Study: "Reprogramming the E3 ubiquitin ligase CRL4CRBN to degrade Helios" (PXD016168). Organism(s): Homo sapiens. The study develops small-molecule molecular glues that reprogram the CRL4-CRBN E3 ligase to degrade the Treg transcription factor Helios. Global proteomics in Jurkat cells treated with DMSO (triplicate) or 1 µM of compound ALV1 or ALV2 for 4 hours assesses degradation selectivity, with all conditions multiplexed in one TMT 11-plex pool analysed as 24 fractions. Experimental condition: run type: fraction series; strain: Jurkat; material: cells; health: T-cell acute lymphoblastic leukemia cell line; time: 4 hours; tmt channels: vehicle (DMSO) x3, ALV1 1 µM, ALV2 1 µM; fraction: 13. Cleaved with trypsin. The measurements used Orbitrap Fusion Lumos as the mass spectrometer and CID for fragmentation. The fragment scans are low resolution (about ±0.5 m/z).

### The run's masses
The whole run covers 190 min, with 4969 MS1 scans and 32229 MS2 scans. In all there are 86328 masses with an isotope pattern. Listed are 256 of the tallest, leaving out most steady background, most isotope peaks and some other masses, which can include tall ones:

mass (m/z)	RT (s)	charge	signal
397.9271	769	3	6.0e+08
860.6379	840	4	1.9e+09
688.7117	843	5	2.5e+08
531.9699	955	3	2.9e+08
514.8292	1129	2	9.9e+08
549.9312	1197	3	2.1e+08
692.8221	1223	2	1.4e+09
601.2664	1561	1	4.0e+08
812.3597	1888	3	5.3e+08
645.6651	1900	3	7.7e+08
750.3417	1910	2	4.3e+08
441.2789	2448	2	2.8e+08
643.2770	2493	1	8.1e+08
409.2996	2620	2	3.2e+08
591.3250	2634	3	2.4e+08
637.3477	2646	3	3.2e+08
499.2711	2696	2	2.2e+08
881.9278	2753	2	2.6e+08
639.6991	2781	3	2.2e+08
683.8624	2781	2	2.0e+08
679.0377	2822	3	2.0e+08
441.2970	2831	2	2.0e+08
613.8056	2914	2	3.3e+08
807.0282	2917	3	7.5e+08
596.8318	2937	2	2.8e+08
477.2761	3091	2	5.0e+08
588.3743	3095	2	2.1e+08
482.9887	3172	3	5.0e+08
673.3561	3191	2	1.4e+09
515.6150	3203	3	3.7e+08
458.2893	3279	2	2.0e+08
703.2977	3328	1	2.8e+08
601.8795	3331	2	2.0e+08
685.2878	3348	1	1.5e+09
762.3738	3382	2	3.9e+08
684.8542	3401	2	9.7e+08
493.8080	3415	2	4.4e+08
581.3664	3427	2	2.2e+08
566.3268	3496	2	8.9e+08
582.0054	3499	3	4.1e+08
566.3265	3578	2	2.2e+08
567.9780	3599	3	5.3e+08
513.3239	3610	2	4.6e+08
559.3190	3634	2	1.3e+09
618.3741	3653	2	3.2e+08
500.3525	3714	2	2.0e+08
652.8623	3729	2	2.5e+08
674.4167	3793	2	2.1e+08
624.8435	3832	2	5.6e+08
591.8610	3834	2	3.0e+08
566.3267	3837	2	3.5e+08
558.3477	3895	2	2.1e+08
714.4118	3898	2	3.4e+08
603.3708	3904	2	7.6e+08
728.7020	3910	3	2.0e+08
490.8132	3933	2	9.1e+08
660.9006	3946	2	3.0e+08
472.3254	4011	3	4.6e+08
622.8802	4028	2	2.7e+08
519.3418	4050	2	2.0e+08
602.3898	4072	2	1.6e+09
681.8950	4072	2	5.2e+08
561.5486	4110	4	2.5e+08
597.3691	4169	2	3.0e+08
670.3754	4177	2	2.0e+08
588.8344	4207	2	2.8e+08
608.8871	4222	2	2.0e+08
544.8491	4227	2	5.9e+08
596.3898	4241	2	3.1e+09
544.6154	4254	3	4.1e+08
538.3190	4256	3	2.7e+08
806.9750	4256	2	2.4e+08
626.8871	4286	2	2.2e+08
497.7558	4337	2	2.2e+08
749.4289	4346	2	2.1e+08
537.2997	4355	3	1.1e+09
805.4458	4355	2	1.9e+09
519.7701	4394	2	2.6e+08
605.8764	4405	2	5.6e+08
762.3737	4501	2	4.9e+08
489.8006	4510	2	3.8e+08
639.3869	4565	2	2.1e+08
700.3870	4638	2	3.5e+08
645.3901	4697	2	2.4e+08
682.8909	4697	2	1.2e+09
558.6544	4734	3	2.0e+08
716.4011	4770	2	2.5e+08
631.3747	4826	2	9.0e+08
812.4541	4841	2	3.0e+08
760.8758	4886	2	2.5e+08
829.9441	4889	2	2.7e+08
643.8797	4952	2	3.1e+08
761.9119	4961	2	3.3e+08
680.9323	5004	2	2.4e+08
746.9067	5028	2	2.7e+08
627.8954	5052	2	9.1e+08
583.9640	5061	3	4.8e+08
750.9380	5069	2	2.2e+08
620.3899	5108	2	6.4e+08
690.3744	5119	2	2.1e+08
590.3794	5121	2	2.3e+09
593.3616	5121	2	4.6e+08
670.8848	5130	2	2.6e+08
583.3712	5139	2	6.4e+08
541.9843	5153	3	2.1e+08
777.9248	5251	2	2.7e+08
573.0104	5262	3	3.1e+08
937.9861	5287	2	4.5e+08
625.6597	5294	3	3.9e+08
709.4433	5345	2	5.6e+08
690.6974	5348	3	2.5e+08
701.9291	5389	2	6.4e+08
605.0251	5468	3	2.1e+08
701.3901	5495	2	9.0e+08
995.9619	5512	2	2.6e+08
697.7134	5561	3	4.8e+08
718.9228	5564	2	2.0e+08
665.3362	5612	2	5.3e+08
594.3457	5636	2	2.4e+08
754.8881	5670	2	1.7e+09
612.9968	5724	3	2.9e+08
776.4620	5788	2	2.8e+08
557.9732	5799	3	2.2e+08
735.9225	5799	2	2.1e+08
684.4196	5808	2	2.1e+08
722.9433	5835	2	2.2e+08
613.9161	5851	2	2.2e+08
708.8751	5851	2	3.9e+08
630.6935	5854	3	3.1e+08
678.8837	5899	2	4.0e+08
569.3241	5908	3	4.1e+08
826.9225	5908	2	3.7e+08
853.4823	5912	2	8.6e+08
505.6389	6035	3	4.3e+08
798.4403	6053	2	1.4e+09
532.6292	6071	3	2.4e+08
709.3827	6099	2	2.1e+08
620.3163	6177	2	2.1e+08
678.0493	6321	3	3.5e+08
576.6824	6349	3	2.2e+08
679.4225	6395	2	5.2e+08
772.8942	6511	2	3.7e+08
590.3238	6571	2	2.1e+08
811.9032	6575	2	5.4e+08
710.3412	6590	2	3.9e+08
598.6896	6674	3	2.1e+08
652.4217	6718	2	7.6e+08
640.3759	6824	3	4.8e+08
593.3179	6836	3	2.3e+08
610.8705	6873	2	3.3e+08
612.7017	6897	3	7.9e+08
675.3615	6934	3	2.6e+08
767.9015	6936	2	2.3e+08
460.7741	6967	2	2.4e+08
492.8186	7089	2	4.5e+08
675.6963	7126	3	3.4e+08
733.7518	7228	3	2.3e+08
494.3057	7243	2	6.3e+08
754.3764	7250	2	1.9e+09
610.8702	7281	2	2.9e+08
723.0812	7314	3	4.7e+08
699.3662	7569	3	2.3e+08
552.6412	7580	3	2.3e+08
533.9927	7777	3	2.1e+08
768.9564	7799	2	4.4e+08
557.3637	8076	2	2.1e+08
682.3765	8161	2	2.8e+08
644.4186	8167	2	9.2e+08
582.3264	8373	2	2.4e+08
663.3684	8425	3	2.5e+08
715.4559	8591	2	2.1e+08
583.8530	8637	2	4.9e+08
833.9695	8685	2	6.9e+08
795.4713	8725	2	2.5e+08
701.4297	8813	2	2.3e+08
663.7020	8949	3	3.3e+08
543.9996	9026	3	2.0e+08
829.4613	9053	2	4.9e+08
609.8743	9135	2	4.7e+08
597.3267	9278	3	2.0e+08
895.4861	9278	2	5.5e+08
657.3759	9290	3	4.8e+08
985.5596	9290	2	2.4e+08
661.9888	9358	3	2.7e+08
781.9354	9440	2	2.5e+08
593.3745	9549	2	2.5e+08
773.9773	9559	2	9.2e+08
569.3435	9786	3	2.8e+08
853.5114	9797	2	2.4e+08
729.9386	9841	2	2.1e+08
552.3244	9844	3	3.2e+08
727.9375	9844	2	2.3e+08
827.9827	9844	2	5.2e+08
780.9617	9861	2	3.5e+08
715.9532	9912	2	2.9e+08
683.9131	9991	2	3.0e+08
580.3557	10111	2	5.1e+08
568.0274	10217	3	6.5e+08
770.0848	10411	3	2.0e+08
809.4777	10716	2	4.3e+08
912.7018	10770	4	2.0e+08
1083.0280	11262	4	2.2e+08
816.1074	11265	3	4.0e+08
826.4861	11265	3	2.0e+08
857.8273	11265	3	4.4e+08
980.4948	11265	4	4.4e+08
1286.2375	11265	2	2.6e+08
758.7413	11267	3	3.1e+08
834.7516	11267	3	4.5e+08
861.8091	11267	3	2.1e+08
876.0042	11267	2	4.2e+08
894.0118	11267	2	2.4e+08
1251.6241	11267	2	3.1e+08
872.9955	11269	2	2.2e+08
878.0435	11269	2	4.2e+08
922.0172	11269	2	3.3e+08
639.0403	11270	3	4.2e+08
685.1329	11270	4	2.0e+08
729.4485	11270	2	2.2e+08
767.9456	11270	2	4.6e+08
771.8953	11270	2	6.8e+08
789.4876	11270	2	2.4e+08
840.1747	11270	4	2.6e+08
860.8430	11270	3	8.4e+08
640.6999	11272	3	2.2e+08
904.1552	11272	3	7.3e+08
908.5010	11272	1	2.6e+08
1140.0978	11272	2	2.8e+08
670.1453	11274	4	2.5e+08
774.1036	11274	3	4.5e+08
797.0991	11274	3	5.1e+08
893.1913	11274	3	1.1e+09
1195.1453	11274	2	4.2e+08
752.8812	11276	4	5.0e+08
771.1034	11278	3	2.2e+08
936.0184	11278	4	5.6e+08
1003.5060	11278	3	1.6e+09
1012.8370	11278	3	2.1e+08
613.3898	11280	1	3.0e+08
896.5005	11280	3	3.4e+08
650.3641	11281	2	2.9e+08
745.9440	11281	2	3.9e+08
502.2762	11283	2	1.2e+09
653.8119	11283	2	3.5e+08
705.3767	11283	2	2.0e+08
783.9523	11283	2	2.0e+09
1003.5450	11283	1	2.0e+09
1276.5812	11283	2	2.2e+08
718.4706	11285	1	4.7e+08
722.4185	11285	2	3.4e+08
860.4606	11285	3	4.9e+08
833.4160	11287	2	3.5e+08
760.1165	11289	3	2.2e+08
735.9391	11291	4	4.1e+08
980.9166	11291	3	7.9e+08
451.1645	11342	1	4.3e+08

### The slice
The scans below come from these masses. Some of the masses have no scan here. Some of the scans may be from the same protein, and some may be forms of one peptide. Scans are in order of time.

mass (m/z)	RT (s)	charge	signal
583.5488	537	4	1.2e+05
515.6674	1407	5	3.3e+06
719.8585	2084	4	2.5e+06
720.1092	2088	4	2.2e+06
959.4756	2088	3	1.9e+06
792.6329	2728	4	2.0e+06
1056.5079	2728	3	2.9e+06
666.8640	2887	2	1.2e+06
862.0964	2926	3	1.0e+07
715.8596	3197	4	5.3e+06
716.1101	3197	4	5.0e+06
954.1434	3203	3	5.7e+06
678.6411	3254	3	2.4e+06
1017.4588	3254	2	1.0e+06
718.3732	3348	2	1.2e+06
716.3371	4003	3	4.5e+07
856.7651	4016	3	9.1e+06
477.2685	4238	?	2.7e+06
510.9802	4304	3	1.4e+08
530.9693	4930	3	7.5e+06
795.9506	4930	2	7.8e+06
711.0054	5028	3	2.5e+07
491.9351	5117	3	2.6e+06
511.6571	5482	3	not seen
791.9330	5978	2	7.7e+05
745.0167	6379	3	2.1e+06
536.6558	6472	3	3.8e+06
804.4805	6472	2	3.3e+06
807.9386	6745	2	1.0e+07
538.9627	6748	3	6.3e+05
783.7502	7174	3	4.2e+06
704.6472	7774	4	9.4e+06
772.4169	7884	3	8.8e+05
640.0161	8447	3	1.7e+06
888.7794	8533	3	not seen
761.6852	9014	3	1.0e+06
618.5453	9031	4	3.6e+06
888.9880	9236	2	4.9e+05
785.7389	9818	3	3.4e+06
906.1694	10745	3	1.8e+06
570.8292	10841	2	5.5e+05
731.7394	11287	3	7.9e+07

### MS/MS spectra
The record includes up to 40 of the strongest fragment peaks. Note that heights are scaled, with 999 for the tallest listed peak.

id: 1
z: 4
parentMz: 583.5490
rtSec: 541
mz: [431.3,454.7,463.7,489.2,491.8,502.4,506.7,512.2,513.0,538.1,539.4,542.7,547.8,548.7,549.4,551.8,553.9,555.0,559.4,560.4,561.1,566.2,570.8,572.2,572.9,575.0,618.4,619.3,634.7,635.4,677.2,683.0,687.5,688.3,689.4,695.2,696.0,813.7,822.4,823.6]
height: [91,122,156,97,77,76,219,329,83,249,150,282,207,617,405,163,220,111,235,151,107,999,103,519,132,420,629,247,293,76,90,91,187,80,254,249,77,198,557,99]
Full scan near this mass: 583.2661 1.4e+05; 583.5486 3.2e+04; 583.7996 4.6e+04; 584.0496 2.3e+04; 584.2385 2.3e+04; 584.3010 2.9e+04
Peaks accounted for: 431.3 = y3, 559.4 = y4, 687.5 = y5, 548.7 = y13+++, 572.2 = y14+++, 489.2 = b3, 618.4 = b4, 689.4 = b5, 695.2 = b11++, 549.4 = b13+++, 619.3 = b4 isotope
Possible peptides:
1. (+229.16)-TSAEAPSHHLQQQQQQQR | 70%
From: TBC1 domain family member 5 (TBC1D5, Q92609), if the peptide is right

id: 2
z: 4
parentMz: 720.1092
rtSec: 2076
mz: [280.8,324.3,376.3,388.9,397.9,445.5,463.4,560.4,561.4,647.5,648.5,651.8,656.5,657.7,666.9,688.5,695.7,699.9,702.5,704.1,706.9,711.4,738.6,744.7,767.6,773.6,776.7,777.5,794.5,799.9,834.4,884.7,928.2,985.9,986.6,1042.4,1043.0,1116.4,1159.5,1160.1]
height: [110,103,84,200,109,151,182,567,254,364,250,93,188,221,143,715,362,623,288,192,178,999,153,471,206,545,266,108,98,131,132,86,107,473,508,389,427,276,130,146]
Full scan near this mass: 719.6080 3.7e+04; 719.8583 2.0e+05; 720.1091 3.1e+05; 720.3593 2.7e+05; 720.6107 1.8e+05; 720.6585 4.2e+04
Peaks accounted for: 376.3 = y1, 463.4 = y2, 560.4 = y3, 280.8 = y3++, 647.5 = y4, 324.3 = y4++, 794.5 = y5, 397.9 = y5++, 776.7 = b12++, 834.4 = b13++, 884.7 = b14++, 928.2 = b15++, 985.9 = b16++, 1042.4 = b17++, 1159.5 = b19++, 767.6 = b12-H2O++, 561.4 = y3 isotope
Possible peptides:
1. (+229.16)-STQIENQHQGAQDTSDLM(+15.99)SPSK(+229.16) at M+1 | 60%
2. (+229.16)-STQIEN(+0.98)QHQGAQDTSDLM(+15.99)SPSK(+229.16) | 20%
3. (+229.16)-STQIENQHQGAQ(+0.98)DTSDLM(+15.99)SPSK(+229.16) | 5%
The extra dalton could be deamidation or an isotope peak.
From: Integrator complex subunit 10 (INTS10, Q9NVR2)

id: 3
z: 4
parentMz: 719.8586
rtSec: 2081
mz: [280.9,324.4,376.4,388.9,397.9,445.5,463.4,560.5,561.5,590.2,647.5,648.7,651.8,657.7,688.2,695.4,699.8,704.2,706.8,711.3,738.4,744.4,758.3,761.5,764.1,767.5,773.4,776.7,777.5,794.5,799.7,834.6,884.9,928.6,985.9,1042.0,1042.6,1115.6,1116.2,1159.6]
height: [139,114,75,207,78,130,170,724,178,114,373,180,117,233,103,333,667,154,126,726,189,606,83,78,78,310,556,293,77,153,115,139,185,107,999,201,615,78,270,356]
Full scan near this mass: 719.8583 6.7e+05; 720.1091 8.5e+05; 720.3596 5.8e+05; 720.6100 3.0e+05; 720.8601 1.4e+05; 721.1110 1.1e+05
Peaks accounted for: 376.4 = y1, 463.4 = y2, 560.5 = y3, 280.9 = y3++, 647.5 = y4, 324.4 = y4++, 794.5 = y5, 397.9 = y5++, 776.7 = b12++, 884.9 = b14++, 985.9 = b16++, 1042.0 = b17++, 1115.6 = b18++, 767.5 = b12-H2O++, 561.5 = y3 isotope
Possible peptides:
1. (+229.16)-STQIENQHQGAQDTSDLM(+15.99)SPSK(+229.16) | 90%
From: Integrator complex subunit 10 (INTS10, Q9NVR2)

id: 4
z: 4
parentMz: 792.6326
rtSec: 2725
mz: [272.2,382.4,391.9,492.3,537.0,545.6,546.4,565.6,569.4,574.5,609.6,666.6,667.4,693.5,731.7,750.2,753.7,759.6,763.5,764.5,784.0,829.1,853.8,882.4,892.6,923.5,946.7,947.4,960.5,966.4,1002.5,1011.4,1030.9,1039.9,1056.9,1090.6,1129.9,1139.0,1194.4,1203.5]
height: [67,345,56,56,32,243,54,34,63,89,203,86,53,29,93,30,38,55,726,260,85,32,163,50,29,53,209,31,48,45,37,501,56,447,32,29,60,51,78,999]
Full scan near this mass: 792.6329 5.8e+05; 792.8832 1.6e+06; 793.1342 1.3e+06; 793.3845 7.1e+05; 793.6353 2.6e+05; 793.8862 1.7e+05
Peaks accounted for: 272.2 = y2, 569.4 = y5, 666.6 = y6, 763.5 = y7, 382.4 = y7++, 892.6 = y8, 1090.6 = y10, 574.5 = y11++, 391.9 = b7++, 545.6 = b10++, 609.6 = b11++, 946.7 = b17++, 1011.4 = b18++, 1203.5 = b22++, 731.7 = b13++ or y14++, 853.8 = b15++ or y16++, 1039.9 = b19++ or y19++
Possible peptides:
1. (+229.16)-RPGGAGGPPIQDEDEGEEGPTEPPPAEPR | 99%
From: Isoform 3 of Protein phosphatase 1 regulatory subunit 12C (PPP1R12C, Q9BZL4-3) (or a close relative)

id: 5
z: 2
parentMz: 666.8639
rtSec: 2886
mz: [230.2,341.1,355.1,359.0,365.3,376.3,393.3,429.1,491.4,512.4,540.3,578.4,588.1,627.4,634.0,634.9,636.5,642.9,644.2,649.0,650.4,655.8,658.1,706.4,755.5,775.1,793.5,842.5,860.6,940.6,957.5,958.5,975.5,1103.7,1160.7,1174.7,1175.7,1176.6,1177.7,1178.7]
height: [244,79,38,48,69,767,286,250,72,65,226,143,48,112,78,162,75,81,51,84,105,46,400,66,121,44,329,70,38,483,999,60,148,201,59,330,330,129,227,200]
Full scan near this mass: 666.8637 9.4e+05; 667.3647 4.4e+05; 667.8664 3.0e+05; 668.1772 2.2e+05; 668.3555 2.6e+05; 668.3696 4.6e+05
Peaks accounted for: 376.3 = y1, 491.4 = y2, 578.4 = y3, 706.4 = y4, 793.5 = y5, 940.6 = y6, 393.3 = b1, 540.3 = b2, 627.4 = b3, 755.5 = b4, 842.5 = b5, 957.5 = b6, 365.3 = a1, 512.4 = a2, 658.1 = prec-H2O++, 958.5 = b6 isotope
Possible peptides:
1. (+229.16)-YFSQSDK(+229.16) | 99%
From: Immunoglobulin iota chain (VPREB1, P12018)

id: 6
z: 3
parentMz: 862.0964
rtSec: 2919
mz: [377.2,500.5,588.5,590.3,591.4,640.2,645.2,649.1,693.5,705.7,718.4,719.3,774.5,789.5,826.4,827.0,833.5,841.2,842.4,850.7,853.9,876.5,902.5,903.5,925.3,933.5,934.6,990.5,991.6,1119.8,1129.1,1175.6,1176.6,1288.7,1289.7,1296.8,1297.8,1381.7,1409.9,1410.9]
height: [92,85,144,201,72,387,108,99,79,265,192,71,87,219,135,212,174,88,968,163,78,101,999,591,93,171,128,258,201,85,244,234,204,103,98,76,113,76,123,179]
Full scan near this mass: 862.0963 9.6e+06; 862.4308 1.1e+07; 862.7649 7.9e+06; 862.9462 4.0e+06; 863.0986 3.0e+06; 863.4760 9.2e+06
Peaks accounted for: 590.3 = y5, 718.4 = y6, 789.5 = y7, 876.5 = y8, 933.5 = y9, 990.5 = y10, 1175.6 = y12, 588.5 = y12++, 1288.7 = y13, 645.2 = y13++, 842.4 = y17++, 774.5 = b6, 902.5 = b7, 500.5 = b8++, 1296.8 = b11, 649.1 = b11++, 1409.9 = b12, 705.7 = b12++, 826.4 = b15++, 925.3 = b18-H2O++, 1119.8 = b21-H2O++, 591.4 = y5 isotope, 719.3 = y6 isotope, 903.5 = b7 isotope, 934.6 = y9 isotope, 1176.6 = y12 isotope, 1289.7 = y13 isotope
Possible peptides:
1. (+229.16)-SQASGNQPPSILGQGGSAQNM(+15.99)GPR | 90%
From: Nuclear receptor coactivator 5 (NCOA5, Q9HCD5)

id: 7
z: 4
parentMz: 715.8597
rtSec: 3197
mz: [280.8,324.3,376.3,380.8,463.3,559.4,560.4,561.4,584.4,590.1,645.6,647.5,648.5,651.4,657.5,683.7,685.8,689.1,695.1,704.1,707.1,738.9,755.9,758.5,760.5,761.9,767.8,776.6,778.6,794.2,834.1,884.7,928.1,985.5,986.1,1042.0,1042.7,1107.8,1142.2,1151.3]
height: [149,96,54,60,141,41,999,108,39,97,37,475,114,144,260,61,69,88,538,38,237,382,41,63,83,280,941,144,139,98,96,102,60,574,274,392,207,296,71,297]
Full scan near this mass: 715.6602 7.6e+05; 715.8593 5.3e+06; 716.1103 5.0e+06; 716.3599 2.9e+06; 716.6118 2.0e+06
Compared with scan 3, the neutral mass is about 16.00 Da lighter. The peaks in common include scan 3's b16++, b17++, y1, y2, y3, y3++, y4 and y4++. Shifted by that mass, divided by the ion's charge: scan 3's b18++ to 1107.8, y5 to 778.6.
Peaks accounted for: 376.3 = y1, 463.3 = y2, 560.4 = y3, 280.8 = y3++, 647.5 = y4, 324.3 = y4++, 778.6 = y5, 584.4 = b8++, 776.6 = b12++, 834.1 = b13++, 884.7 = b14++, 928.1 = b15++, 985.5 = b16++, 1042.0 = b17++, 1107.8 = b18++, 1151.3 = b19++, 1142.2 = b19-H2O++, 760.5 = y5-H2O or a5, 561.4 = y3 isotope
Possible peptides:
1. (+229.16)-STQIENQHQGAQDTSDLMSPSK(+229.16) | 99%
From: Integrator complex subunit 10 (INTS10, Q9NVR2)

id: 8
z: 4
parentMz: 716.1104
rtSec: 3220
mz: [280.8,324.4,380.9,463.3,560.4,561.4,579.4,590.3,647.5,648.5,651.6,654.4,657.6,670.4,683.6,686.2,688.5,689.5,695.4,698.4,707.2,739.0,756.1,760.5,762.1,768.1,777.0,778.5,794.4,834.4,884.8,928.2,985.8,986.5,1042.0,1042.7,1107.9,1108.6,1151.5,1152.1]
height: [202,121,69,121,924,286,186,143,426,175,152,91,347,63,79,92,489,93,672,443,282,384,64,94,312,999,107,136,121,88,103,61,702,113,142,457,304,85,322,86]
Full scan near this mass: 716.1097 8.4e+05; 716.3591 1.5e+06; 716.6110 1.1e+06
Peaks accounted for: 463.3 = y2, 560.4 = y3, 280.8 = y3++, 647.5 = y4, 324.4 = y4++, 778.5 = y5, 834.4 = b13++, 884.8 = b14++, 928.2 = b15++, 985.8 = b16++, 1042.0 = b17++, 1107.9 = b18++, 1151.5 = b19++, 380.9 = y5-H2O++, 760.5 = y5-H2O or a5, 561.4 = y3 isotope
Possible peptides:
1. (+229.16)-STQIENQHQGAQDTSDLMSPSK(+229.16) at M+1 | 70%
2. (+229.16)-STQIEN(+0.98)QHQGAQDTSDLMSPSK(+229.16) | 10%
The extra dalton could be deamidation or an isotope peak.
From: Integrator complex subunit 10 (INTS10, Q9NVR2), if the peptide is right

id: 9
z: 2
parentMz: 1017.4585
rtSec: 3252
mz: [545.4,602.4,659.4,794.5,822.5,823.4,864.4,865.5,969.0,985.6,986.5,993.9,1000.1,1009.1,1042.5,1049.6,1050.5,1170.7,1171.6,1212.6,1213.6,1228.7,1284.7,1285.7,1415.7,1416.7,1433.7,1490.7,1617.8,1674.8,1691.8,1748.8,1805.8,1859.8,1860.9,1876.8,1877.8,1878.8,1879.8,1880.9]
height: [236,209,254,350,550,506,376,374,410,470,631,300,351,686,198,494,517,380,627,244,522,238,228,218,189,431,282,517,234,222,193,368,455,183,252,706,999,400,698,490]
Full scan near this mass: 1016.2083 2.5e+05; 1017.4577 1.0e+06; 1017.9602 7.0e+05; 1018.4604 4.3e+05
Peaks accounted for: 864.4 = y9, 1049.6 = y11, 1212.6 = y12, 545.4 = b5, 602.4 = b6, 659.4 = b7, 822.5 = b8, 985.6 = b9, 1042.5 = b10, 1170.7 = b11, 1284.7 = b13, 1859.8 = b19, 794.5 = a8, 1415.7 = b14 or y14-NH3, 1285.7 = b13 isotope, 1860.9 = b19 isotope
Possible peptides:
1. (+229.16)-GGGGSGGYYGQGGMSGGGWR | 99%
From: Heterogeneous nuclear ribonucleoprotein H3 (HNRNPH3, P31942)

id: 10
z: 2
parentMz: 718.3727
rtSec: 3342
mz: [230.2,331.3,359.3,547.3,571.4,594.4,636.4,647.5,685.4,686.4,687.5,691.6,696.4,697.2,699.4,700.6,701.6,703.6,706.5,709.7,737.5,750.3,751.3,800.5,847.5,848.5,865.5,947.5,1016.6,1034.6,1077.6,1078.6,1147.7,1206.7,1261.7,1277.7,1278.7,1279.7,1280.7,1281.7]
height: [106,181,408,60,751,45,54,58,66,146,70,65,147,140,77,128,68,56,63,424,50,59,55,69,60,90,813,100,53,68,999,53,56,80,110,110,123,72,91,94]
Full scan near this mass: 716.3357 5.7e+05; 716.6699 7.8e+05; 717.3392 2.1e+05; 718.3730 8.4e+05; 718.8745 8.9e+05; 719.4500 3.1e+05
Peaks accounted for: 636.4 = y5, 737.5 = y6, 865.5 = y7, 1077.6 = y9, 359.3 = b1, 571.4 = b3, 699.4 = b4, 800.5 = b5, 947.5 = b6, 1034.6 = b7, 1147.7 = b8, 1261.7 = b9, 847.5 = y7-H2O, 848.5 = y7-NH3, 1016.6 = b7-H2O, 331.3 = a1, 709.7 = prec-H2O++, 1078.6 = y9 isotope
Possible peptides:
1. (+229.16)-EPDQTFSLNR | 99%
From: PITH domain-containing protein 1 (PITHD1, Q9GZP4)

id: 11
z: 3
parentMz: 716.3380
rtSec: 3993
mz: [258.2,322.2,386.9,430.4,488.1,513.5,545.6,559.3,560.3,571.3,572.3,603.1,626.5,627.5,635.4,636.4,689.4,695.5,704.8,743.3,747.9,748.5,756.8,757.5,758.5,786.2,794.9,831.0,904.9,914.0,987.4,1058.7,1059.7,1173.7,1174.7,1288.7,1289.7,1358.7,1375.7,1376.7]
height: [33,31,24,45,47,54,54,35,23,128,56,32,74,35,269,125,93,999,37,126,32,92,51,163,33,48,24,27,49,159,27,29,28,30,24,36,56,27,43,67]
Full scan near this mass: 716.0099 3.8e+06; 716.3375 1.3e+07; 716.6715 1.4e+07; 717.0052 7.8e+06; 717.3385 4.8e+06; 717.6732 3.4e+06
Peaks accounted for: 322.2 = y2, 635.4 = y5, 386.9 = y6++, 430.4 = y7++, 603.1 = y10++, 695.5 = y12++, 513.5 = b3, 626.5 = b4, 757.5 = b5, 1058.7 = b8, 1173.7 = b9, 1288.7 = b10, 1375.7 = b11, 756.8 = b12++, 747.9 = b12-H2O++, 627.5 = b4 isotope, 636.4 = y5 isotope, 758.5 = b5 isotope, 1174.7 = b9 isotope
Possible peptides:
1. (+229.16)-GIIIMGEDDDSHPSEM(+15.99)R | 99%
From: PITH domain-containing protein 1 (PITHD1, Q9GZP4)

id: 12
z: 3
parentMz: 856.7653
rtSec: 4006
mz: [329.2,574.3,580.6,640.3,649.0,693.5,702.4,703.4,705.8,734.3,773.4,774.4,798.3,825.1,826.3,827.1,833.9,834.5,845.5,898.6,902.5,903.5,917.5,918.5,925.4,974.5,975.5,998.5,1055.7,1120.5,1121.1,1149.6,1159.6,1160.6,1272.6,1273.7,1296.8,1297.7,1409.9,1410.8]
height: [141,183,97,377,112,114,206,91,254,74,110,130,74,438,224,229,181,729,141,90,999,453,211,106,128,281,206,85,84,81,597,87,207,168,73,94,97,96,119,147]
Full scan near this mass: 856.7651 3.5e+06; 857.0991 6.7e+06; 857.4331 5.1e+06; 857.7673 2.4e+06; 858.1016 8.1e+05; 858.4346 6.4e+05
Against scan 6, the neutral mass is about 15.99 Da lighter. The peaks in common include scan 6's b6, b7, b11, b11++, b12 and b12++. Shifted by that mass: that scan's y5 to 574.3, y6 to 702.4, y7 to 773.4, y9 to 917.5, y10 to 974.5.
Peaks accounted for: 329.2 = y3, 574.3 = y5, 702.4 = y6, 773.4 = y7, 917.5 = y9, 974.5 = y10, 1159.6 = y12, 580.6 = y12++, 1272.6 = y13, 693.5 = y14++, 833.9 = y17++, 774.4 = b6, 902.5 = b7, 1296.8 = b11, 649.0 = b11++, 1409.9 = b12, 705.8 = b12++, 734.3 = b13++, 798.3 = b14++, 998.5 = b19++, 1120.5 = b21++, 825.1 = y17-H2O++, 703.4 = y6 isotope, 903.5 = b7 isotope, 918.5 = y9 isotope, 975.5 = y10 isotope, 1160.6 = y12 isotope, 1297.7 = b11 isotope
Possible peptides:
1. (+229.16)-SQASGNQPPSILGQGGSAQNMGPR | 90%
From: Nuclear receptor coactivator 5 (NCOA5, Q9HCD5)

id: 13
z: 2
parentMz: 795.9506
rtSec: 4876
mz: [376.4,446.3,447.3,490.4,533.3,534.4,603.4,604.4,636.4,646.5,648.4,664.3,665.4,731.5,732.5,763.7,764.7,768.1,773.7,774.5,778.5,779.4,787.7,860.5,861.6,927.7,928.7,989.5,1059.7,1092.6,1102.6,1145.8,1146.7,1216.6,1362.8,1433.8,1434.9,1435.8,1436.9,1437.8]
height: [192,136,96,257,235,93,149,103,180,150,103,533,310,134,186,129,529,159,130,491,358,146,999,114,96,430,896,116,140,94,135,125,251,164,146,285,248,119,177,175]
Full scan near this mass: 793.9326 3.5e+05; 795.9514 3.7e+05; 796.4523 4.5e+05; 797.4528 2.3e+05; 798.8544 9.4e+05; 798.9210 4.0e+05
Peaks accounted for: 376.4 = y1, 490.4 = y2, 603.4 = y3, 731.5 = y4, 927.7 = y6, 1145.8 = y8, 446.3 = b2, 533.3 = b3, 664.3 = b4, 860.5 = b6, 646.5 = b4-H2O, 636.4 = a4, 534.4 = b3 isotope
Possible peptides:
1. (+229.16)-SESMPVQLNK(+229.16) | 99%
From: TBC1 domain family member 5 (TBC1D5, Q92609)

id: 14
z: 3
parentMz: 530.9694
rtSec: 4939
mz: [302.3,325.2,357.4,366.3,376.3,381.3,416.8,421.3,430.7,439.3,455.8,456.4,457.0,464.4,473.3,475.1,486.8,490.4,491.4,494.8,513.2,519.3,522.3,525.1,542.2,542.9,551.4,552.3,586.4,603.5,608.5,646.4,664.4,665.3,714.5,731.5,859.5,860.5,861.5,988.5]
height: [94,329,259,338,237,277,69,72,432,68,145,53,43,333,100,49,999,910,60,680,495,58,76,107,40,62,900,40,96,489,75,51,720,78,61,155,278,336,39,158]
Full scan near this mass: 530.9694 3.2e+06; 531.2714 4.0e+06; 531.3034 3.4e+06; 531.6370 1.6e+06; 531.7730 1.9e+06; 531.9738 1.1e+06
Same neutral mass as scan 13, at another charge. The peaks in common include scan 13's b4, b6, y1, y2, y3 and y4.
Peaks accounted for: 376.3 = y1, 490.4 = y2, 603.5 = y3, 302.3 = y3++, 731.5 = y4, 366.3 = y4++, 464.4 = y6++, 664.4 = b4, 381.3 = b5++, 860.5 = b6, 430.7 = b6++, 988.5 = b7, 494.8 = b7++, 551.4 = b8++, 608.5 = b9++, 473.3 = y2-NH3, 586.4 = y3-NH3, 714.5 = y4-NH3, 646.4 = b4-H2O, 525.1 = prec-H2O+++, 491.4 = y2 isotope, 665.3 = b4 isotope, 861.5 = b6 isotope
Possible peptides:
1. (+229.16)-SESMPVQLNK(+229.16) | 99%
From: TBC1 domain family member 5 (TBC1D5, Q92609)

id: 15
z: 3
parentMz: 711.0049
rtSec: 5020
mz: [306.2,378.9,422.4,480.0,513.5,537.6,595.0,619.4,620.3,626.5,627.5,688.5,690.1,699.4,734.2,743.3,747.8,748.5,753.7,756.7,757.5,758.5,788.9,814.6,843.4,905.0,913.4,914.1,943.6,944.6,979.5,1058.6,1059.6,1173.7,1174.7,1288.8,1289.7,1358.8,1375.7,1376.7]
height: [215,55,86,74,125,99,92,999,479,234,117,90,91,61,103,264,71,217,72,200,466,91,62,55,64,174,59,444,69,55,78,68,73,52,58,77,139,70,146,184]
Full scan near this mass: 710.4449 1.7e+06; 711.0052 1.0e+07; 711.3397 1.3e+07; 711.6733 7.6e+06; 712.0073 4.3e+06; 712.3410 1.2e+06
Compared with scan 11, the neutral mass is about 16.00 Da lighter. Recurring here: that scan's b3, b4, b5, b8, b9, b10, b11 and b12++. Shifted by that mass, divided by the ion's charge: that scan's y2 to 306.2, y5 to 619.4, y6++ to 378.9, y7++ to 422.4, y10++ to 595.0.
Peaks accounted for: 306.2 = y2, 619.4 = y5, 378.9 = y6++, 843.4 = y7, 422.4 = y7++, 480.0 = y8++, 537.6 = y9++, 595.0 = y10++, 513.5 = b3, 626.5 = b4, 757.5 = b5, 814.6 = b6, 943.6 = b7, 1058.6 = b8, 1173.7 = b9, 1288.8 = b10, 1375.7 = b11, 756.7 = b12++, 913.4 = b15++, 620.3 = y5 isotope, 627.5 = b4 isotope, 758.5 = b5 isotope
Possible peptides:
1. (+229.16)-GIIIMGEDDDSHPSEMR | 99%
From: PITH domain-containing protein 1 (PITHD1, Q9GZP4)

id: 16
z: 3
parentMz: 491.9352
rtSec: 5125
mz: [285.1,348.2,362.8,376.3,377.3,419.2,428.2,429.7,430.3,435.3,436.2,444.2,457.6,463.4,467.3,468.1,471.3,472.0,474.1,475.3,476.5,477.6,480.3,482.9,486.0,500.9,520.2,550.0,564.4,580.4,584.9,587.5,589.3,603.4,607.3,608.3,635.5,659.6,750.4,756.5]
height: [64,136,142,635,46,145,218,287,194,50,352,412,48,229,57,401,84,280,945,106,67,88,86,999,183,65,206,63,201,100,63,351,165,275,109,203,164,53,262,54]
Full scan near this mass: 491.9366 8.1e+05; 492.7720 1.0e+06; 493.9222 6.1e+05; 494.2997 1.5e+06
Peaks accounted for: 587.5 = y5, 362.8 = y6++, 436.2 = y7++, 603.4 = b3, 750.4 = b4, 444.2 = b5++, 435.3 = b5-H2O++, 584.9 = b8-H2O++, 474.1 = b2 or y4, 486.0 = prec-H2O+++
Possible peptides:
1. (+229.16)-EDEFHISVIR | 99%
From: Choline kinase alpha (CHKA, P35790)

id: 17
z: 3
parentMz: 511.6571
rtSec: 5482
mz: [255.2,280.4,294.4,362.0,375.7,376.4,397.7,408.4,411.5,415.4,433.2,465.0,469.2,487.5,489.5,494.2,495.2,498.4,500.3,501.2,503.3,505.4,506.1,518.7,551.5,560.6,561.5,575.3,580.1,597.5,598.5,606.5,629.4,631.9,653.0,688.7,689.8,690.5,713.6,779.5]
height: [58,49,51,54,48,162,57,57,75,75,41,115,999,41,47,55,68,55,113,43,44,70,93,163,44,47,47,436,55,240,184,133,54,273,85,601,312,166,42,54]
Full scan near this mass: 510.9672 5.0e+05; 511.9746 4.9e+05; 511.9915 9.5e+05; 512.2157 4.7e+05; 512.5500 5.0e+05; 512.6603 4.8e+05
Peaks accounted for: 498.4 = y4, 597.5 = y5, 469.2 = b4++, 518.7 = b5++, 575.3 = b6++, 465.0 = y8-H2O++
Possible peptides:
1. (+229.16)-K(+229.16)YADVIIPR | 99%
From: Uridine-cytidine kinase 2 (UCK2, Q9BZX2) (or a close relative)

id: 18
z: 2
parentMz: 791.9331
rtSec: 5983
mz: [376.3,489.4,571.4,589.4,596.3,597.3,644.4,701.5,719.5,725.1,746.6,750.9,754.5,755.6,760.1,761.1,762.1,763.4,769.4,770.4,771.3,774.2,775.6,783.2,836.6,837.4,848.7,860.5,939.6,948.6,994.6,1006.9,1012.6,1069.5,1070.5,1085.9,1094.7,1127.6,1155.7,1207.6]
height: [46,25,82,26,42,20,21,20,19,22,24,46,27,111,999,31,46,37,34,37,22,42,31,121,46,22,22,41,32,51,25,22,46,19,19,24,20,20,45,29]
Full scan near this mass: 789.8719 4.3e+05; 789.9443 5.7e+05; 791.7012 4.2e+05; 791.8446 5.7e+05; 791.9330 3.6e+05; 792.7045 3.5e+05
Peaks accounted for: 376.3 = y1, 489.4 = y2, 1012.6 = y6, 1127.6 = y7, 571.4 = b3, 1094.7 = b7, 1207.6 = b8, 783.2 = prec-H2O++
Possible peptides:
1. (+229.16)-LLDC(+57.02)SM(+15.99)EIK(+229.16) | 90%
From: Ubiquitin carboxyl-terminal hydrolase 25 (USP25, Q9UHP3)

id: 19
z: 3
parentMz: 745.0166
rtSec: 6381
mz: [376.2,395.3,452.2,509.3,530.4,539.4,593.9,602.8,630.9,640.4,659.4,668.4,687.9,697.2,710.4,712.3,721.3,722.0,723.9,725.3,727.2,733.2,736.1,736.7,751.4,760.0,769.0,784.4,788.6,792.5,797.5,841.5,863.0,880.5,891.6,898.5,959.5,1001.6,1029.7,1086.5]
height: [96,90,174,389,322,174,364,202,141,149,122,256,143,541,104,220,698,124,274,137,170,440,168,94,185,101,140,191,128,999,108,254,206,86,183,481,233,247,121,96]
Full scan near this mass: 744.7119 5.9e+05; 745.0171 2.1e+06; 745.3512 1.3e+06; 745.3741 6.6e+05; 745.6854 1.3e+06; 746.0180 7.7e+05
Peaks accounted for: 395.3 = y3, 452.2 = y4, 509.3 = y5, 640.4 = y6, 784.4 = y8, 841.5 = y9, 898.5 = y10, 1086.5 = y12, 721.3 = y17++, 792.5 = b5, 602.8 = b11++, 668.4 = b12++, 725.3 = b14++, 769.0 = b15++, 797.5 = b16++, 863.0 = b17++, 891.6 = b18++, 1001.6 = b20++, 593.9 = b11-H2O++, 659.4 = b12-H2O++, 687.9 = b13-H2O++, 760.0 = b15-H2O++, 788.6 = b16-H2O++, 697.2 = y7 or b13++
Possible peptides:
1. (+229.16)-FLNSTPGGGSGMGGSGMGGYGR | 99%
From: Heterogeneous nuclear ribonucleoprotein H3 (HNRNPH3, P31942)

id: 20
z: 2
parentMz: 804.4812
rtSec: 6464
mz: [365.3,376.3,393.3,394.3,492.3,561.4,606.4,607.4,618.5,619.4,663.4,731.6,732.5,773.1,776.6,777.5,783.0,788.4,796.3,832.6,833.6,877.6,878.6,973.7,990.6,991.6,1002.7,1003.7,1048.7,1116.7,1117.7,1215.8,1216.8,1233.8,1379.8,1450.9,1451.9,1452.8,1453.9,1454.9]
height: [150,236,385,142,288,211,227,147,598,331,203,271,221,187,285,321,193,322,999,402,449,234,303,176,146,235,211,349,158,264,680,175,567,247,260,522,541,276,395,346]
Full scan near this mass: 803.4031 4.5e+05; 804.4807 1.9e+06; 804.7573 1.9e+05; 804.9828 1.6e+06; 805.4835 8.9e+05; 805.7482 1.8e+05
Peaks accounted for: 376.3 = y1, 561.4 = y3, 618.5 = y4, 731.6 = y5, 832.6 = y6, 1002.7 = y8, 1116.7 = y9, 1215.8 = y10, 393.3 = b1, 492.3 = b2, 606.4 = b3, 663.4 = b4, 776.6 = b5, 877.6 = b6, 990.6 = b7, 973.7 = b7-NH3, 365.3 = a1, 796.3 = prec-NH3++, 394.3 = b1 isotope
Possible peptides:
1. (+229.16)-YVNGLTLGGQK(+229.16) | 99%
From: Profilin-1 (PFN1, P07737)

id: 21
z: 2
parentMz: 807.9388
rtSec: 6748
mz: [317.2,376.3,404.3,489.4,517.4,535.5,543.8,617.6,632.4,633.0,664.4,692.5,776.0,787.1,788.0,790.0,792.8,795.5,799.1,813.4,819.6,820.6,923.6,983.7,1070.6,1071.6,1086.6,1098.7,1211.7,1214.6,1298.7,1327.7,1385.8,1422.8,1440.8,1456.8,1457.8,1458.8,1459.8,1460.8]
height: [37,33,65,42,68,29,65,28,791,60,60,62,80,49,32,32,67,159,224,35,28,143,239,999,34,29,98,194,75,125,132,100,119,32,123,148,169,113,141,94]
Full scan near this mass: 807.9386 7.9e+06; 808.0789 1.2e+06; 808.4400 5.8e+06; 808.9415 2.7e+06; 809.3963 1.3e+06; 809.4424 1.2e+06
Peaks accounted for: 692.5 = y5, 820.6 = y6, 983.7 = y7, 1098.7 = y8, 1211.7 = y9, 1298.7 = y10, 317.2 = b1, 404.3 = b2, 517.4 = b3, 632.4 = b4, 795.5 = b5, 923.6 = b6, 1086.6 = b7, 1214.6 = b8, 1327.7 = b9, 1440.8 = b10, 1422.8 = b10-H2O, 376.3 = a2, 489.4 = a3, 799.1 = prec-H2O++
Possible peptides:
1. (+229.16)-SSIDYQYQLLR | 99%
From: CCR4-NOT transcription complex subunit 8 (CNOT8, Q9UFF9)

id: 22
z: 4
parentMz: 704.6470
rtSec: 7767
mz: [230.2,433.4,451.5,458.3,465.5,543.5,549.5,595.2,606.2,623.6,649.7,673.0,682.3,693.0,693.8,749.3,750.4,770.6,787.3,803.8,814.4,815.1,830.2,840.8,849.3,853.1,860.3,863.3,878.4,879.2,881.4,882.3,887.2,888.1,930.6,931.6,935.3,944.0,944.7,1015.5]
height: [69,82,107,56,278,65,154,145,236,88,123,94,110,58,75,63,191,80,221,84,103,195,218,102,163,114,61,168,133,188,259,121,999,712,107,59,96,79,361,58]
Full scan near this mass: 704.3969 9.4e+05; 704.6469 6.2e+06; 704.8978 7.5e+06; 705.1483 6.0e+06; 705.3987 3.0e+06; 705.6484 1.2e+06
Peaks accounted for: 803.8 = y13++, 860.3 = y14++, 944.0 = y16++, 458.3 = b2, 465.5 = b4++, 549.5 = b6++, 606.2 = b7++, 649.7 = b8++, 693.0 = b9++, 750.4 = b10++, 814.4 = b11++, 878.4 = b12++, 1015.5 = b14++, 881.4 = b19+++, 935.3 = b13++ or y16-H2O++
Possible peptides:
1. (+229.16)-VENK(+229.16)PALSSNEQLC(+57.02)FLVRPR | 99%
From: Vacuolar protein sorting-associated protein 33B (VPS33B, Q9H267)

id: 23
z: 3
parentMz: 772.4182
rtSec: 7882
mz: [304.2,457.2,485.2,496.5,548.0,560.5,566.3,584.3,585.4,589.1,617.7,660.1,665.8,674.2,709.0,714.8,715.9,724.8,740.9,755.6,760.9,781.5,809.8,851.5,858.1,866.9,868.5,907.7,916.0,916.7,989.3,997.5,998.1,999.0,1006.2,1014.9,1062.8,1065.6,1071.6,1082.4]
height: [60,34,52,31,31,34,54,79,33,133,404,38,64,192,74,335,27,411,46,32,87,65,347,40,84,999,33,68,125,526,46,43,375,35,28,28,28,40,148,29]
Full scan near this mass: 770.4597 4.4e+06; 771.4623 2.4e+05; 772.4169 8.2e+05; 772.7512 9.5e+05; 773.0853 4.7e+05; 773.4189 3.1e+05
Peaks accounted for: 496.5 = y6++, 560.5 = y7++, 589.1 = y8++, 617.7 = y9++, 674.2 = y10++, 724.8 = y11++, 809.8 = y13++, 866.9 = y14++, 916.0 = y15++, 997.5 = y16++, 714.8 = y17+++, 584.3 = b5, 868.5 = b8, 1082.4 = b10, 304.2 = b3-H2O, 566.3 = b5-H2O, 851.5 = b8-NH3, 1071.6 = y17++ or b18++, 585.4 = b5 isotope
Possible peptides:
1. SSFYVNGLTLGGQK(+229.16)C(+57.02)SVIR | 99%
From: Profilin-1 (PFN1, P07737)

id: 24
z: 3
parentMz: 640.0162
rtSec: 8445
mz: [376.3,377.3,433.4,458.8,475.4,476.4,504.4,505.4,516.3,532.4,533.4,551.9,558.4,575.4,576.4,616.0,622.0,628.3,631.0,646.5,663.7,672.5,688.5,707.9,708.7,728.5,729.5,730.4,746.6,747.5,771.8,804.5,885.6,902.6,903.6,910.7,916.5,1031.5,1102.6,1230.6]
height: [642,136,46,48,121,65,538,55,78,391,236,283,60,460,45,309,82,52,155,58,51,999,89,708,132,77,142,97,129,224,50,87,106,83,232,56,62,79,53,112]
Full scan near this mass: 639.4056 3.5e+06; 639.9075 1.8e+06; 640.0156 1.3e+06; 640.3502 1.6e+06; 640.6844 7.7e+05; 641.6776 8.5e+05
Peaks accounted for: 376.3 = y1, 504.4 = y2, 575.4 = y3, 688.5 = y4, 916.5 = b5, 458.8 = b5++, 1031.5 = b6, 516.3 = b6++, 1102.6 = b7, 551.9 = b7++, 1230.6 = b8, 616.0 = b8++, 672.5 = b9++, 707.9 = b10++, 558.4 = y3-NH3, 377.3 = y1 isotope, 505.4 = y2 isotope, 576.4 = y3 isotope
Possible peptides:
1. (+229.16)-ELEEWDAQLAQK(+229.16) | 99%
From: Ubiquitin carboxyl-terminal hydrolase 25 (USP25, Q9UHP3)

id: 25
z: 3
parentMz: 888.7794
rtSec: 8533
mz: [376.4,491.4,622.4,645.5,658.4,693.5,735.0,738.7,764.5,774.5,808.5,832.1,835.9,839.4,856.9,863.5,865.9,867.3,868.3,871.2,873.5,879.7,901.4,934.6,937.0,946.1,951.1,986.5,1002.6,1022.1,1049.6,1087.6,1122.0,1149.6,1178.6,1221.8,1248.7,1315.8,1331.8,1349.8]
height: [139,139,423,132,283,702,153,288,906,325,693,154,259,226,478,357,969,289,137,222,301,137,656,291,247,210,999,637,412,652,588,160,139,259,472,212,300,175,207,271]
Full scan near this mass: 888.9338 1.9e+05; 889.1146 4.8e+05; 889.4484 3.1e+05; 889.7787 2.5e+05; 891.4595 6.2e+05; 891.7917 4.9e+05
Peaks accounted for: 376.4 = y1, 491.4 = y2, 622.4 = y3, 693.5 = y4, 764.5 = y5, 863.5 = y6, 934.6 = y7, 1049.6 = y8, 1178.6 = y9, 1315.8 = y10, 658.4 = y10++, 832.1 = y13++, 946.1 = y15++, 774.5 = b6, 873.5 = b7, 1002.6 = b8, 1149.6 = b9, 1248.7 = b10, 1349.8 = b11, 808.5 = b13++, 865.9 = b14++, 901.4 = b15++, 951.1 = b16++, 986.5 = b17++, 1022.1 = b18++, 1087.6 = b19++, 937.0 = y15-H2O++, 1331.8 = b11-H2O, 735.0 = b12-H2O++, 856.9 = b14-H2O++
Possible peptides:
1. (+229.16)-ATGEADVEFVTHEDAVAAMS(+27.99)K(+229.16) | 90%
From: Heterogeneous nuclear ribonucleoprotein H3 (HNRNPH3, P31942)

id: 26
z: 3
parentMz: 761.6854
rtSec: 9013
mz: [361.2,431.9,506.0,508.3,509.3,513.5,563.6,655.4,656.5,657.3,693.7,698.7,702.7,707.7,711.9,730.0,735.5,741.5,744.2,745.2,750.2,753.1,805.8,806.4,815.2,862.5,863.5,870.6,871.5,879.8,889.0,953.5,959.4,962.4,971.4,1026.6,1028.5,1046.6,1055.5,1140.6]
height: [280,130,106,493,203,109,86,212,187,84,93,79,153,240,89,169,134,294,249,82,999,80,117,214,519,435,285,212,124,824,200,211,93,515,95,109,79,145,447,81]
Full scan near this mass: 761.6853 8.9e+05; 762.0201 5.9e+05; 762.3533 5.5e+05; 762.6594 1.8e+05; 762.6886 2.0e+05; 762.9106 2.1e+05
Peaks accounted for: 361.2 = y2, 508.3 = y3, 655.4 = y4, 870.6 = y6, 971.4 = y7, 1028.5 = y8, 862.5 = b6, 431.9 = b6++, 513.5 = b7++, 1140.6 = b8, 815.2 = b13++, 962.4 = b15++, 805.8 = b13-H2O++, 509.3 = y3 isotope, 863.5 = b6 isotope, 871.5 = y6 isotope
Possible peptides:
1. (+229.16)-STESEVYDDGTNTFFWR | 99%
From: Phosphatidylserine synthase 2 (PTDSS2, Q9BVG9)

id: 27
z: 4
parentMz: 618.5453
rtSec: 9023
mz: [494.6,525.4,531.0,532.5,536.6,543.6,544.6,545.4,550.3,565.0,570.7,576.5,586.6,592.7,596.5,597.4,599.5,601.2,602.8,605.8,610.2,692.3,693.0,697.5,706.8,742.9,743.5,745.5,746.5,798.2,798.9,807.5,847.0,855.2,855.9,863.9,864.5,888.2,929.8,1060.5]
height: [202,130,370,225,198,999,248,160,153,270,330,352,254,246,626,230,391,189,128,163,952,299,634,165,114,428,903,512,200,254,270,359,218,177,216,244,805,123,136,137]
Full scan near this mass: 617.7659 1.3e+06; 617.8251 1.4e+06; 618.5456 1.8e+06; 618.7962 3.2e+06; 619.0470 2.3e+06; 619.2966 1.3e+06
Peaks accounted for: 550.3 = y4, 1060.5 = y8, 599.5 = y9++, 692.3 = y10++, 742.9 = y11++, 863.9 = y13++, 576.5 = y13+++, 929.8 = y14++, 543.6 = b3, 745.5 = b5, 706.8 = b10++, 888.2 = b13++, 525.4 = b3-H2O, 596.5 = b4-H2O, 697.5 = y5 or b10-H2O++, 544.6 = b3 isotope, 597.4 = b4-H2O isotope, 746.5 = b5 isotope
Possible peptides:
1. (+229.16)-VLTAMNQTWHPEHFFC(+57.02)SH | 99%
From: Leupaxin (LPXN, O60711)

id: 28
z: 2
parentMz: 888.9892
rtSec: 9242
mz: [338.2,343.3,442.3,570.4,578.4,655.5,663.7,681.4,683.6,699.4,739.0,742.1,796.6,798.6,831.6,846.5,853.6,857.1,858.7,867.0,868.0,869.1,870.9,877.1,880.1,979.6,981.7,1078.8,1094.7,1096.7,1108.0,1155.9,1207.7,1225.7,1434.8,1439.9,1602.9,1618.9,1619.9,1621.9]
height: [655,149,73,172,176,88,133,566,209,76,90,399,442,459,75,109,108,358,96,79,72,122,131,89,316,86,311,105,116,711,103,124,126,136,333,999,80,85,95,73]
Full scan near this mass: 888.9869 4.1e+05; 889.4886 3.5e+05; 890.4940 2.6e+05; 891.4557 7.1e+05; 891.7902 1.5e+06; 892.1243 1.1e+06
Peaks accounted for: 338.2 = y2, 681.4 = y5, 1094.7 = y9, 1207.7 = y10, 1434.8 = y12, 343.3 = b1, 442.3 = b2, 570.4 = b3, 683.6 = b4, 796.6 = b5, 853.6 = b6, 981.7 = b7, 1096.7 = b8, 1225.7 = b9, 1439.9 = b11, 1602.9 = b12, 1078.8 = b8-H2O, 655.5 = a4, 880.1 = prec-H2O++
Possible peptides:
1. (+229.16)-IVQLLGQN(+0.98)EVDYR | 90%
2. (+229.16)-IVQLLGQ(+0.98)NEVDYR | 10%
Positional isomers that this scan does not fully resolve.
From: Uridine-cytidine kinase 2 (UCK2, Q9BZX2)

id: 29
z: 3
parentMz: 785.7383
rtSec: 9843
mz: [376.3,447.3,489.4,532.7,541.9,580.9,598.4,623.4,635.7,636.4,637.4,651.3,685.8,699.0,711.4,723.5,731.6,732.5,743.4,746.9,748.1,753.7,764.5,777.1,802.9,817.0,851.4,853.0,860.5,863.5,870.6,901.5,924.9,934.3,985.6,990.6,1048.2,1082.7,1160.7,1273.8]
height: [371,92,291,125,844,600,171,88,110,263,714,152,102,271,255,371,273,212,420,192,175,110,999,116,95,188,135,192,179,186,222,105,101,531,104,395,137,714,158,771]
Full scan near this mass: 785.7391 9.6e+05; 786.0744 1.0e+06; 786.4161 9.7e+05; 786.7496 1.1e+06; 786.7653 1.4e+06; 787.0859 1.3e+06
Peaks accounted for: 376.3 = y1, 489.4 = y2, 636.4 = y3, 723.5 = y4, 870.6 = y5, 985.6 = y6, 1082.7 = y7, 541.9 = y7++, 598.4 = y8++, 711.4 = y10++, 746.9 = y11++, 853.0 = y13++, 1048.2 = y16++, 699.0 = y16+++, 651.3 = b5, 863.5 = b7, 1160.7 = b10, 580.9 = b10++, 1273.8 = b11, 637.4 = b11++, 685.8 = b12++, 743.4 = b13++, 817.0 = b14++, 860.5 = b15++, 934.3 = b16++, 990.6 = b17++, 851.4 = b15-H2O++, 623.4 = a5 or b16+++
Possible peptides:
1. (+42.01)-AFPHRPDAPELPDFSM(+15.99)LK(+229.16) | 99%
From: Vacuolar protein sorting-associated protein 33B (VPS33B, Q9H267)

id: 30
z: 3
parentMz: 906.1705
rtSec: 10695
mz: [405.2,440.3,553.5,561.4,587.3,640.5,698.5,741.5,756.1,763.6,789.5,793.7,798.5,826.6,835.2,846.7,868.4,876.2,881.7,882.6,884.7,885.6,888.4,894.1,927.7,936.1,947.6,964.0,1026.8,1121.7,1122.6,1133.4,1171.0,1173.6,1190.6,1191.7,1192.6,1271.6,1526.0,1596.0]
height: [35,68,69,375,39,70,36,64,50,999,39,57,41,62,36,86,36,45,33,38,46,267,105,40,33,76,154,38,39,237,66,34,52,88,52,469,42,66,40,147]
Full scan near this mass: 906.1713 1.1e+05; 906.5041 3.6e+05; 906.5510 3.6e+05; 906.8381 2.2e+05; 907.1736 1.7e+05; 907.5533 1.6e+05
Peaks accounted for: 826.6 = y7, 1121.7 = y10, 561.4 = y10++, 1526.0 = y14, 763.6 = y14++, 885.6 = y16++, 936.1 = y17++, 846.7 = b6, 947.6 = b7, 1191.7 = b9, 1596.0 = b13, 798.5 = b13++, 1173.6 = b9-H2O, 789.5 = b13-H2O++, 1122.6 = y10 isotope, 1192.6 = b9 isotope
Possible peptides:
1. (+229.16)-VPPPPETPM(+15.99)PPPLPPTPDQVIVR | 90%
From: Splicing factor 3A subunit 1 (SF3A1, Q15459)

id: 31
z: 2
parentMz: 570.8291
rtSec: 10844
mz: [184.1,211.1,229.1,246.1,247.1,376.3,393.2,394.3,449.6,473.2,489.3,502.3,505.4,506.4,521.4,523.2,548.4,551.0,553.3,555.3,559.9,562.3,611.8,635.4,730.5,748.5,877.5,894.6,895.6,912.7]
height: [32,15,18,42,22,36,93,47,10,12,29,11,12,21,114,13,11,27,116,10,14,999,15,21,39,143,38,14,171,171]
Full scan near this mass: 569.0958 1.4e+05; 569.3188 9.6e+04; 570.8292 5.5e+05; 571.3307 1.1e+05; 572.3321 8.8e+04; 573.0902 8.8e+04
Peaks accounted for: 246.1 = y2, 895.6 = b5, 376.3 = y3-NH3, 489.3 = y4-NH3, 877.5 = b5-H2O, 393.2 = y3 or b1, 748.5 = b4 or y6
Possible peptides:
1. (+229.16)-YIELFLN | 95%
From: Heterogeneous nuclear ribonucleoprotein H3 (HNRNPH3, P31942) (or a close relative)

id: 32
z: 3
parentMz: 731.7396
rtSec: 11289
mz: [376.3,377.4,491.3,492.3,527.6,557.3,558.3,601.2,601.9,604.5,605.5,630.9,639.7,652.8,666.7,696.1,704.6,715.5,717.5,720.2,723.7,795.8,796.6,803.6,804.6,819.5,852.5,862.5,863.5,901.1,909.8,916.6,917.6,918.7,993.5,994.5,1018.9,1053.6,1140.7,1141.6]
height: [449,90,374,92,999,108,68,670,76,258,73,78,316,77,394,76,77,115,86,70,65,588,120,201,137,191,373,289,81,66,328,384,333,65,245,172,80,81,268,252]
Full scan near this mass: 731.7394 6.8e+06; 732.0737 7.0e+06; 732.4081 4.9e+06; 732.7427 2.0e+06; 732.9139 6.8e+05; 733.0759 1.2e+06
Peaks accounted for: 376.3 = y1, 491.3 = y2, 604.5 = y3, 862.5 = y5, 993.5 = y6, 1140.7 = y7, 639.7 = y8++, 696.1 = y9++, 557.3 = b3, 704.6 = b4, 803.6 = b5, 916.6 = b6, 1053.6 = b7, 527.6 = b7++, 601.2 = b8++, 666.7 = b9++, 795.8 = b11++, 909.8 = b13++, 715.5 = y4-H2O, 377.4 = y1 isotope, 492.3 = y2 isotope, 605.5 = y3 isotope, 863.5 = y5 isotope, 994.5 = y6 isotope
Possible peptides:
1. (+229.16)-LVDFVIHFMEEIDK(+229.16) | 99%
From: Actin-related protein 2/3 complex subunit 4 (ARPC4, P59998)

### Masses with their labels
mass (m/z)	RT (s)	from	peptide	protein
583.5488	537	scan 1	(+229.16)-TSAEAPSHHLQQQQQQQR (uncertain)	TBC1D5, if the peptide is right
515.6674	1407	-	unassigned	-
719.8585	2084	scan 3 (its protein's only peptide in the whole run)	(+229.16)-STQIENQHQGAQDTSDLM(+15.99)SPSK(+229.16)	INTS10 (rests on one peptide)
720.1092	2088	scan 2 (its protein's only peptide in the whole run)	(+229.16)-STQIENQHQGAQDTSDLM(+15.99)SPSK(+229.16) at M+1 (uncertain)	INTS10 (rests on one peptide)
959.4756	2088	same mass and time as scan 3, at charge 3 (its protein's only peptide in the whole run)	(+229.16)-STQIENQHQGAQDTSDLM(+15.99)SPSK(+229.16)	INTS10 (rests on one peptide)
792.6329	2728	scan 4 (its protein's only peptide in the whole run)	(+229.16)-RPGGAGGPPIQDEDEGEEGPTEPPPAEPR	PPP1R12C (or a close relative) (rests on one peptide)
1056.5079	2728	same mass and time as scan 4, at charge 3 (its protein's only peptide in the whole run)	(+229.16)-RPGGAGGPPIQDEDEGEEGPTEPPPAEPR	PPP1R12C (or a close relative) (rests on one peptide)
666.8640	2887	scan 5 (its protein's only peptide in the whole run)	(+229.16)-YFSQSDK(+229.16)	VPREB1 (rests on one peptide)
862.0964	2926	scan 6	(+229.16)-SQASGNQPPSILGQGGSAQNM(+15.99)GPR	NCOA5
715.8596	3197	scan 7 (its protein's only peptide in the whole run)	(+229.16)-STQIENQHQGAQDTSDLMSPSK(+229.16)	INTS10 (rests on one peptide)
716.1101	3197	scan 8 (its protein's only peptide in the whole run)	(+229.16)-STQIENQHQGAQDTSDLMSPSK(+229.16) at M+1 (uncertain)	INTS10, if the peptide is right (rests on one peptide)
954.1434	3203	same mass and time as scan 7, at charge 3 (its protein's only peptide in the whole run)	(+229.16)-STQIENQHQGAQDTSDLMSPSK(+229.16)	INTS10 (rests on one peptide)
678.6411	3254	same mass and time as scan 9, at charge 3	(+229.16)-GGGGSGGYYGQGGMSGGGWR	HNRNPH3
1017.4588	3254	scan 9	(+229.16)-GGGGSGGYYGQGGMSGGGWR	HNRNPH3
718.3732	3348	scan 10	(+229.16)-EPDQTFSLNR	PITHD1
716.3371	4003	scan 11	(+229.16)-GIIIMGEDDDSHPSEM(+15.99)R	PITHD1
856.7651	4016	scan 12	(+229.16)-SQASGNQPPSILGQGGSAQNMGPR	NCOA5
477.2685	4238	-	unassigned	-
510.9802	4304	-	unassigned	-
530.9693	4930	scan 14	(+229.16)-SESMPVQLNK(+229.16)	TBC1D5
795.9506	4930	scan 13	(+229.16)-SESMPVQLNK(+229.16)	TBC1D5
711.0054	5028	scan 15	(+229.16)-GIIIMGEDDDSHPSEMR	PITHD1
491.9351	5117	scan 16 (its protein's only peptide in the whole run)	(+229.16)-EDEFHISVIR	CHKA (rests on one peptide)
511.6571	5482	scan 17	(+229.16)-K(+229.16)YADVIIPR	UCK2 (or a close relative)
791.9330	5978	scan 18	(+229.16)-LLDC(+57.02)SM(+15.99)EIK(+229.16)	USP25
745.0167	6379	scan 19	(+229.16)-FLNSTPGGGSGMGGSGMGGYGR	HNRNPH3
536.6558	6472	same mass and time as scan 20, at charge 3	(+229.16)-YVNGLTLGGQK(+229.16)	PFN1
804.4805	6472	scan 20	(+229.16)-YVNGLTLGGQK(+229.16)	PFN1
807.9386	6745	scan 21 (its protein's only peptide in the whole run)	(+229.16)-SSIDYQYQLLR	CNOT8 (rests on one peptide)
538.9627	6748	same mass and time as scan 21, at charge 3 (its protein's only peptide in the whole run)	(+229.16)-SSIDYQYQLLR	CNOT8 (rests on one peptide)
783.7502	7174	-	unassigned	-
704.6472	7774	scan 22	(+229.16)-VENK(+229.16)PALSSNEQLC(+57.02)FLVRPR	VPS33B
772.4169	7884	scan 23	SSFYVNGLTLGGQK(+229.16)C(+57.02)SVIR	PFN1
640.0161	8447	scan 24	(+229.16)-ELEEWDAQLAQK(+229.16)	USP25
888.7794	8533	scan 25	(+229.16)-ATGEADVEFVTHEDAVAAMS(+27.99)K(+229.16)	HNRNPH3
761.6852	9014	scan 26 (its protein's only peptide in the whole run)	(+229.16)-STESEVYDDGTNTFFWR	PTDSS2 (rests on one peptide)
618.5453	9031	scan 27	(+229.16)-VLTAMNQTWHPEHFFC(+57.02)SH	LPXN
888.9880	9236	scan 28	(+229.16)-IVQLLGQN(+0.98)EVDYR (site uncertain)	UCK2
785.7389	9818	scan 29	(+42.01)-AFPHRPDAPELPDFSM(+15.99)LK(+229.16)	VPS33B
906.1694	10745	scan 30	(+229.16)-VPPPPETPM(+15.99)PPPLPPTPDQVIVR	SF3A1
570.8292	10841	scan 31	(+229.16)-YIELFLN	HNRNPH3 (or a close relative)
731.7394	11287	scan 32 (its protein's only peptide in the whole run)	(+229.16)-LVDFVIHFMEEIDK(+229.16)	ARPC4 (rests on one peptide)

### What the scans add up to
- Scans 9, 19, 25 and 31: 4 peptides of Heterogeneous nuclear ribonucleoprotein H3 (HNRNPH3, P31942). These scans cover residues 233-253, 262-287 and 324-343 of its 346 residues. 1 of the peptides could also come from a close relative.
- Scans 10, 11 and 15: 2 peptides of PITH domain-containing protein 1 (PITHD1, Q9GZP4). These scans cover residues 90-106 and 122-131 of its 211 residues.
- Scans 17 and 28: 2 peptides of Uridine-cytidine kinase 2 (UCK2, Q9BZX2). These scans cover residues 40-52 and 202-210 of its 261 residues. 1 of the peptides could also come from a close relative.
- Scans 18 and 24: 2 peptides of Ubiquitin carboxyl-terminal hydrolase 25 (USP25, Q9UHP3). These scans cover residues 699-710 and 1012-1020 of its 1055 residues.
- Scans 20 and 23: 2 peptides of Profilin-1 (PFN1, P07737). These scans cover residues 57-75 of its 140 residues.
- Scans 22 and 29: 2 peptides of Vacuolar protein sorting-associated protein 33B (VPS33B, Q9H267). These scans cover residues 2-19 and 69-88 of its 617 residues.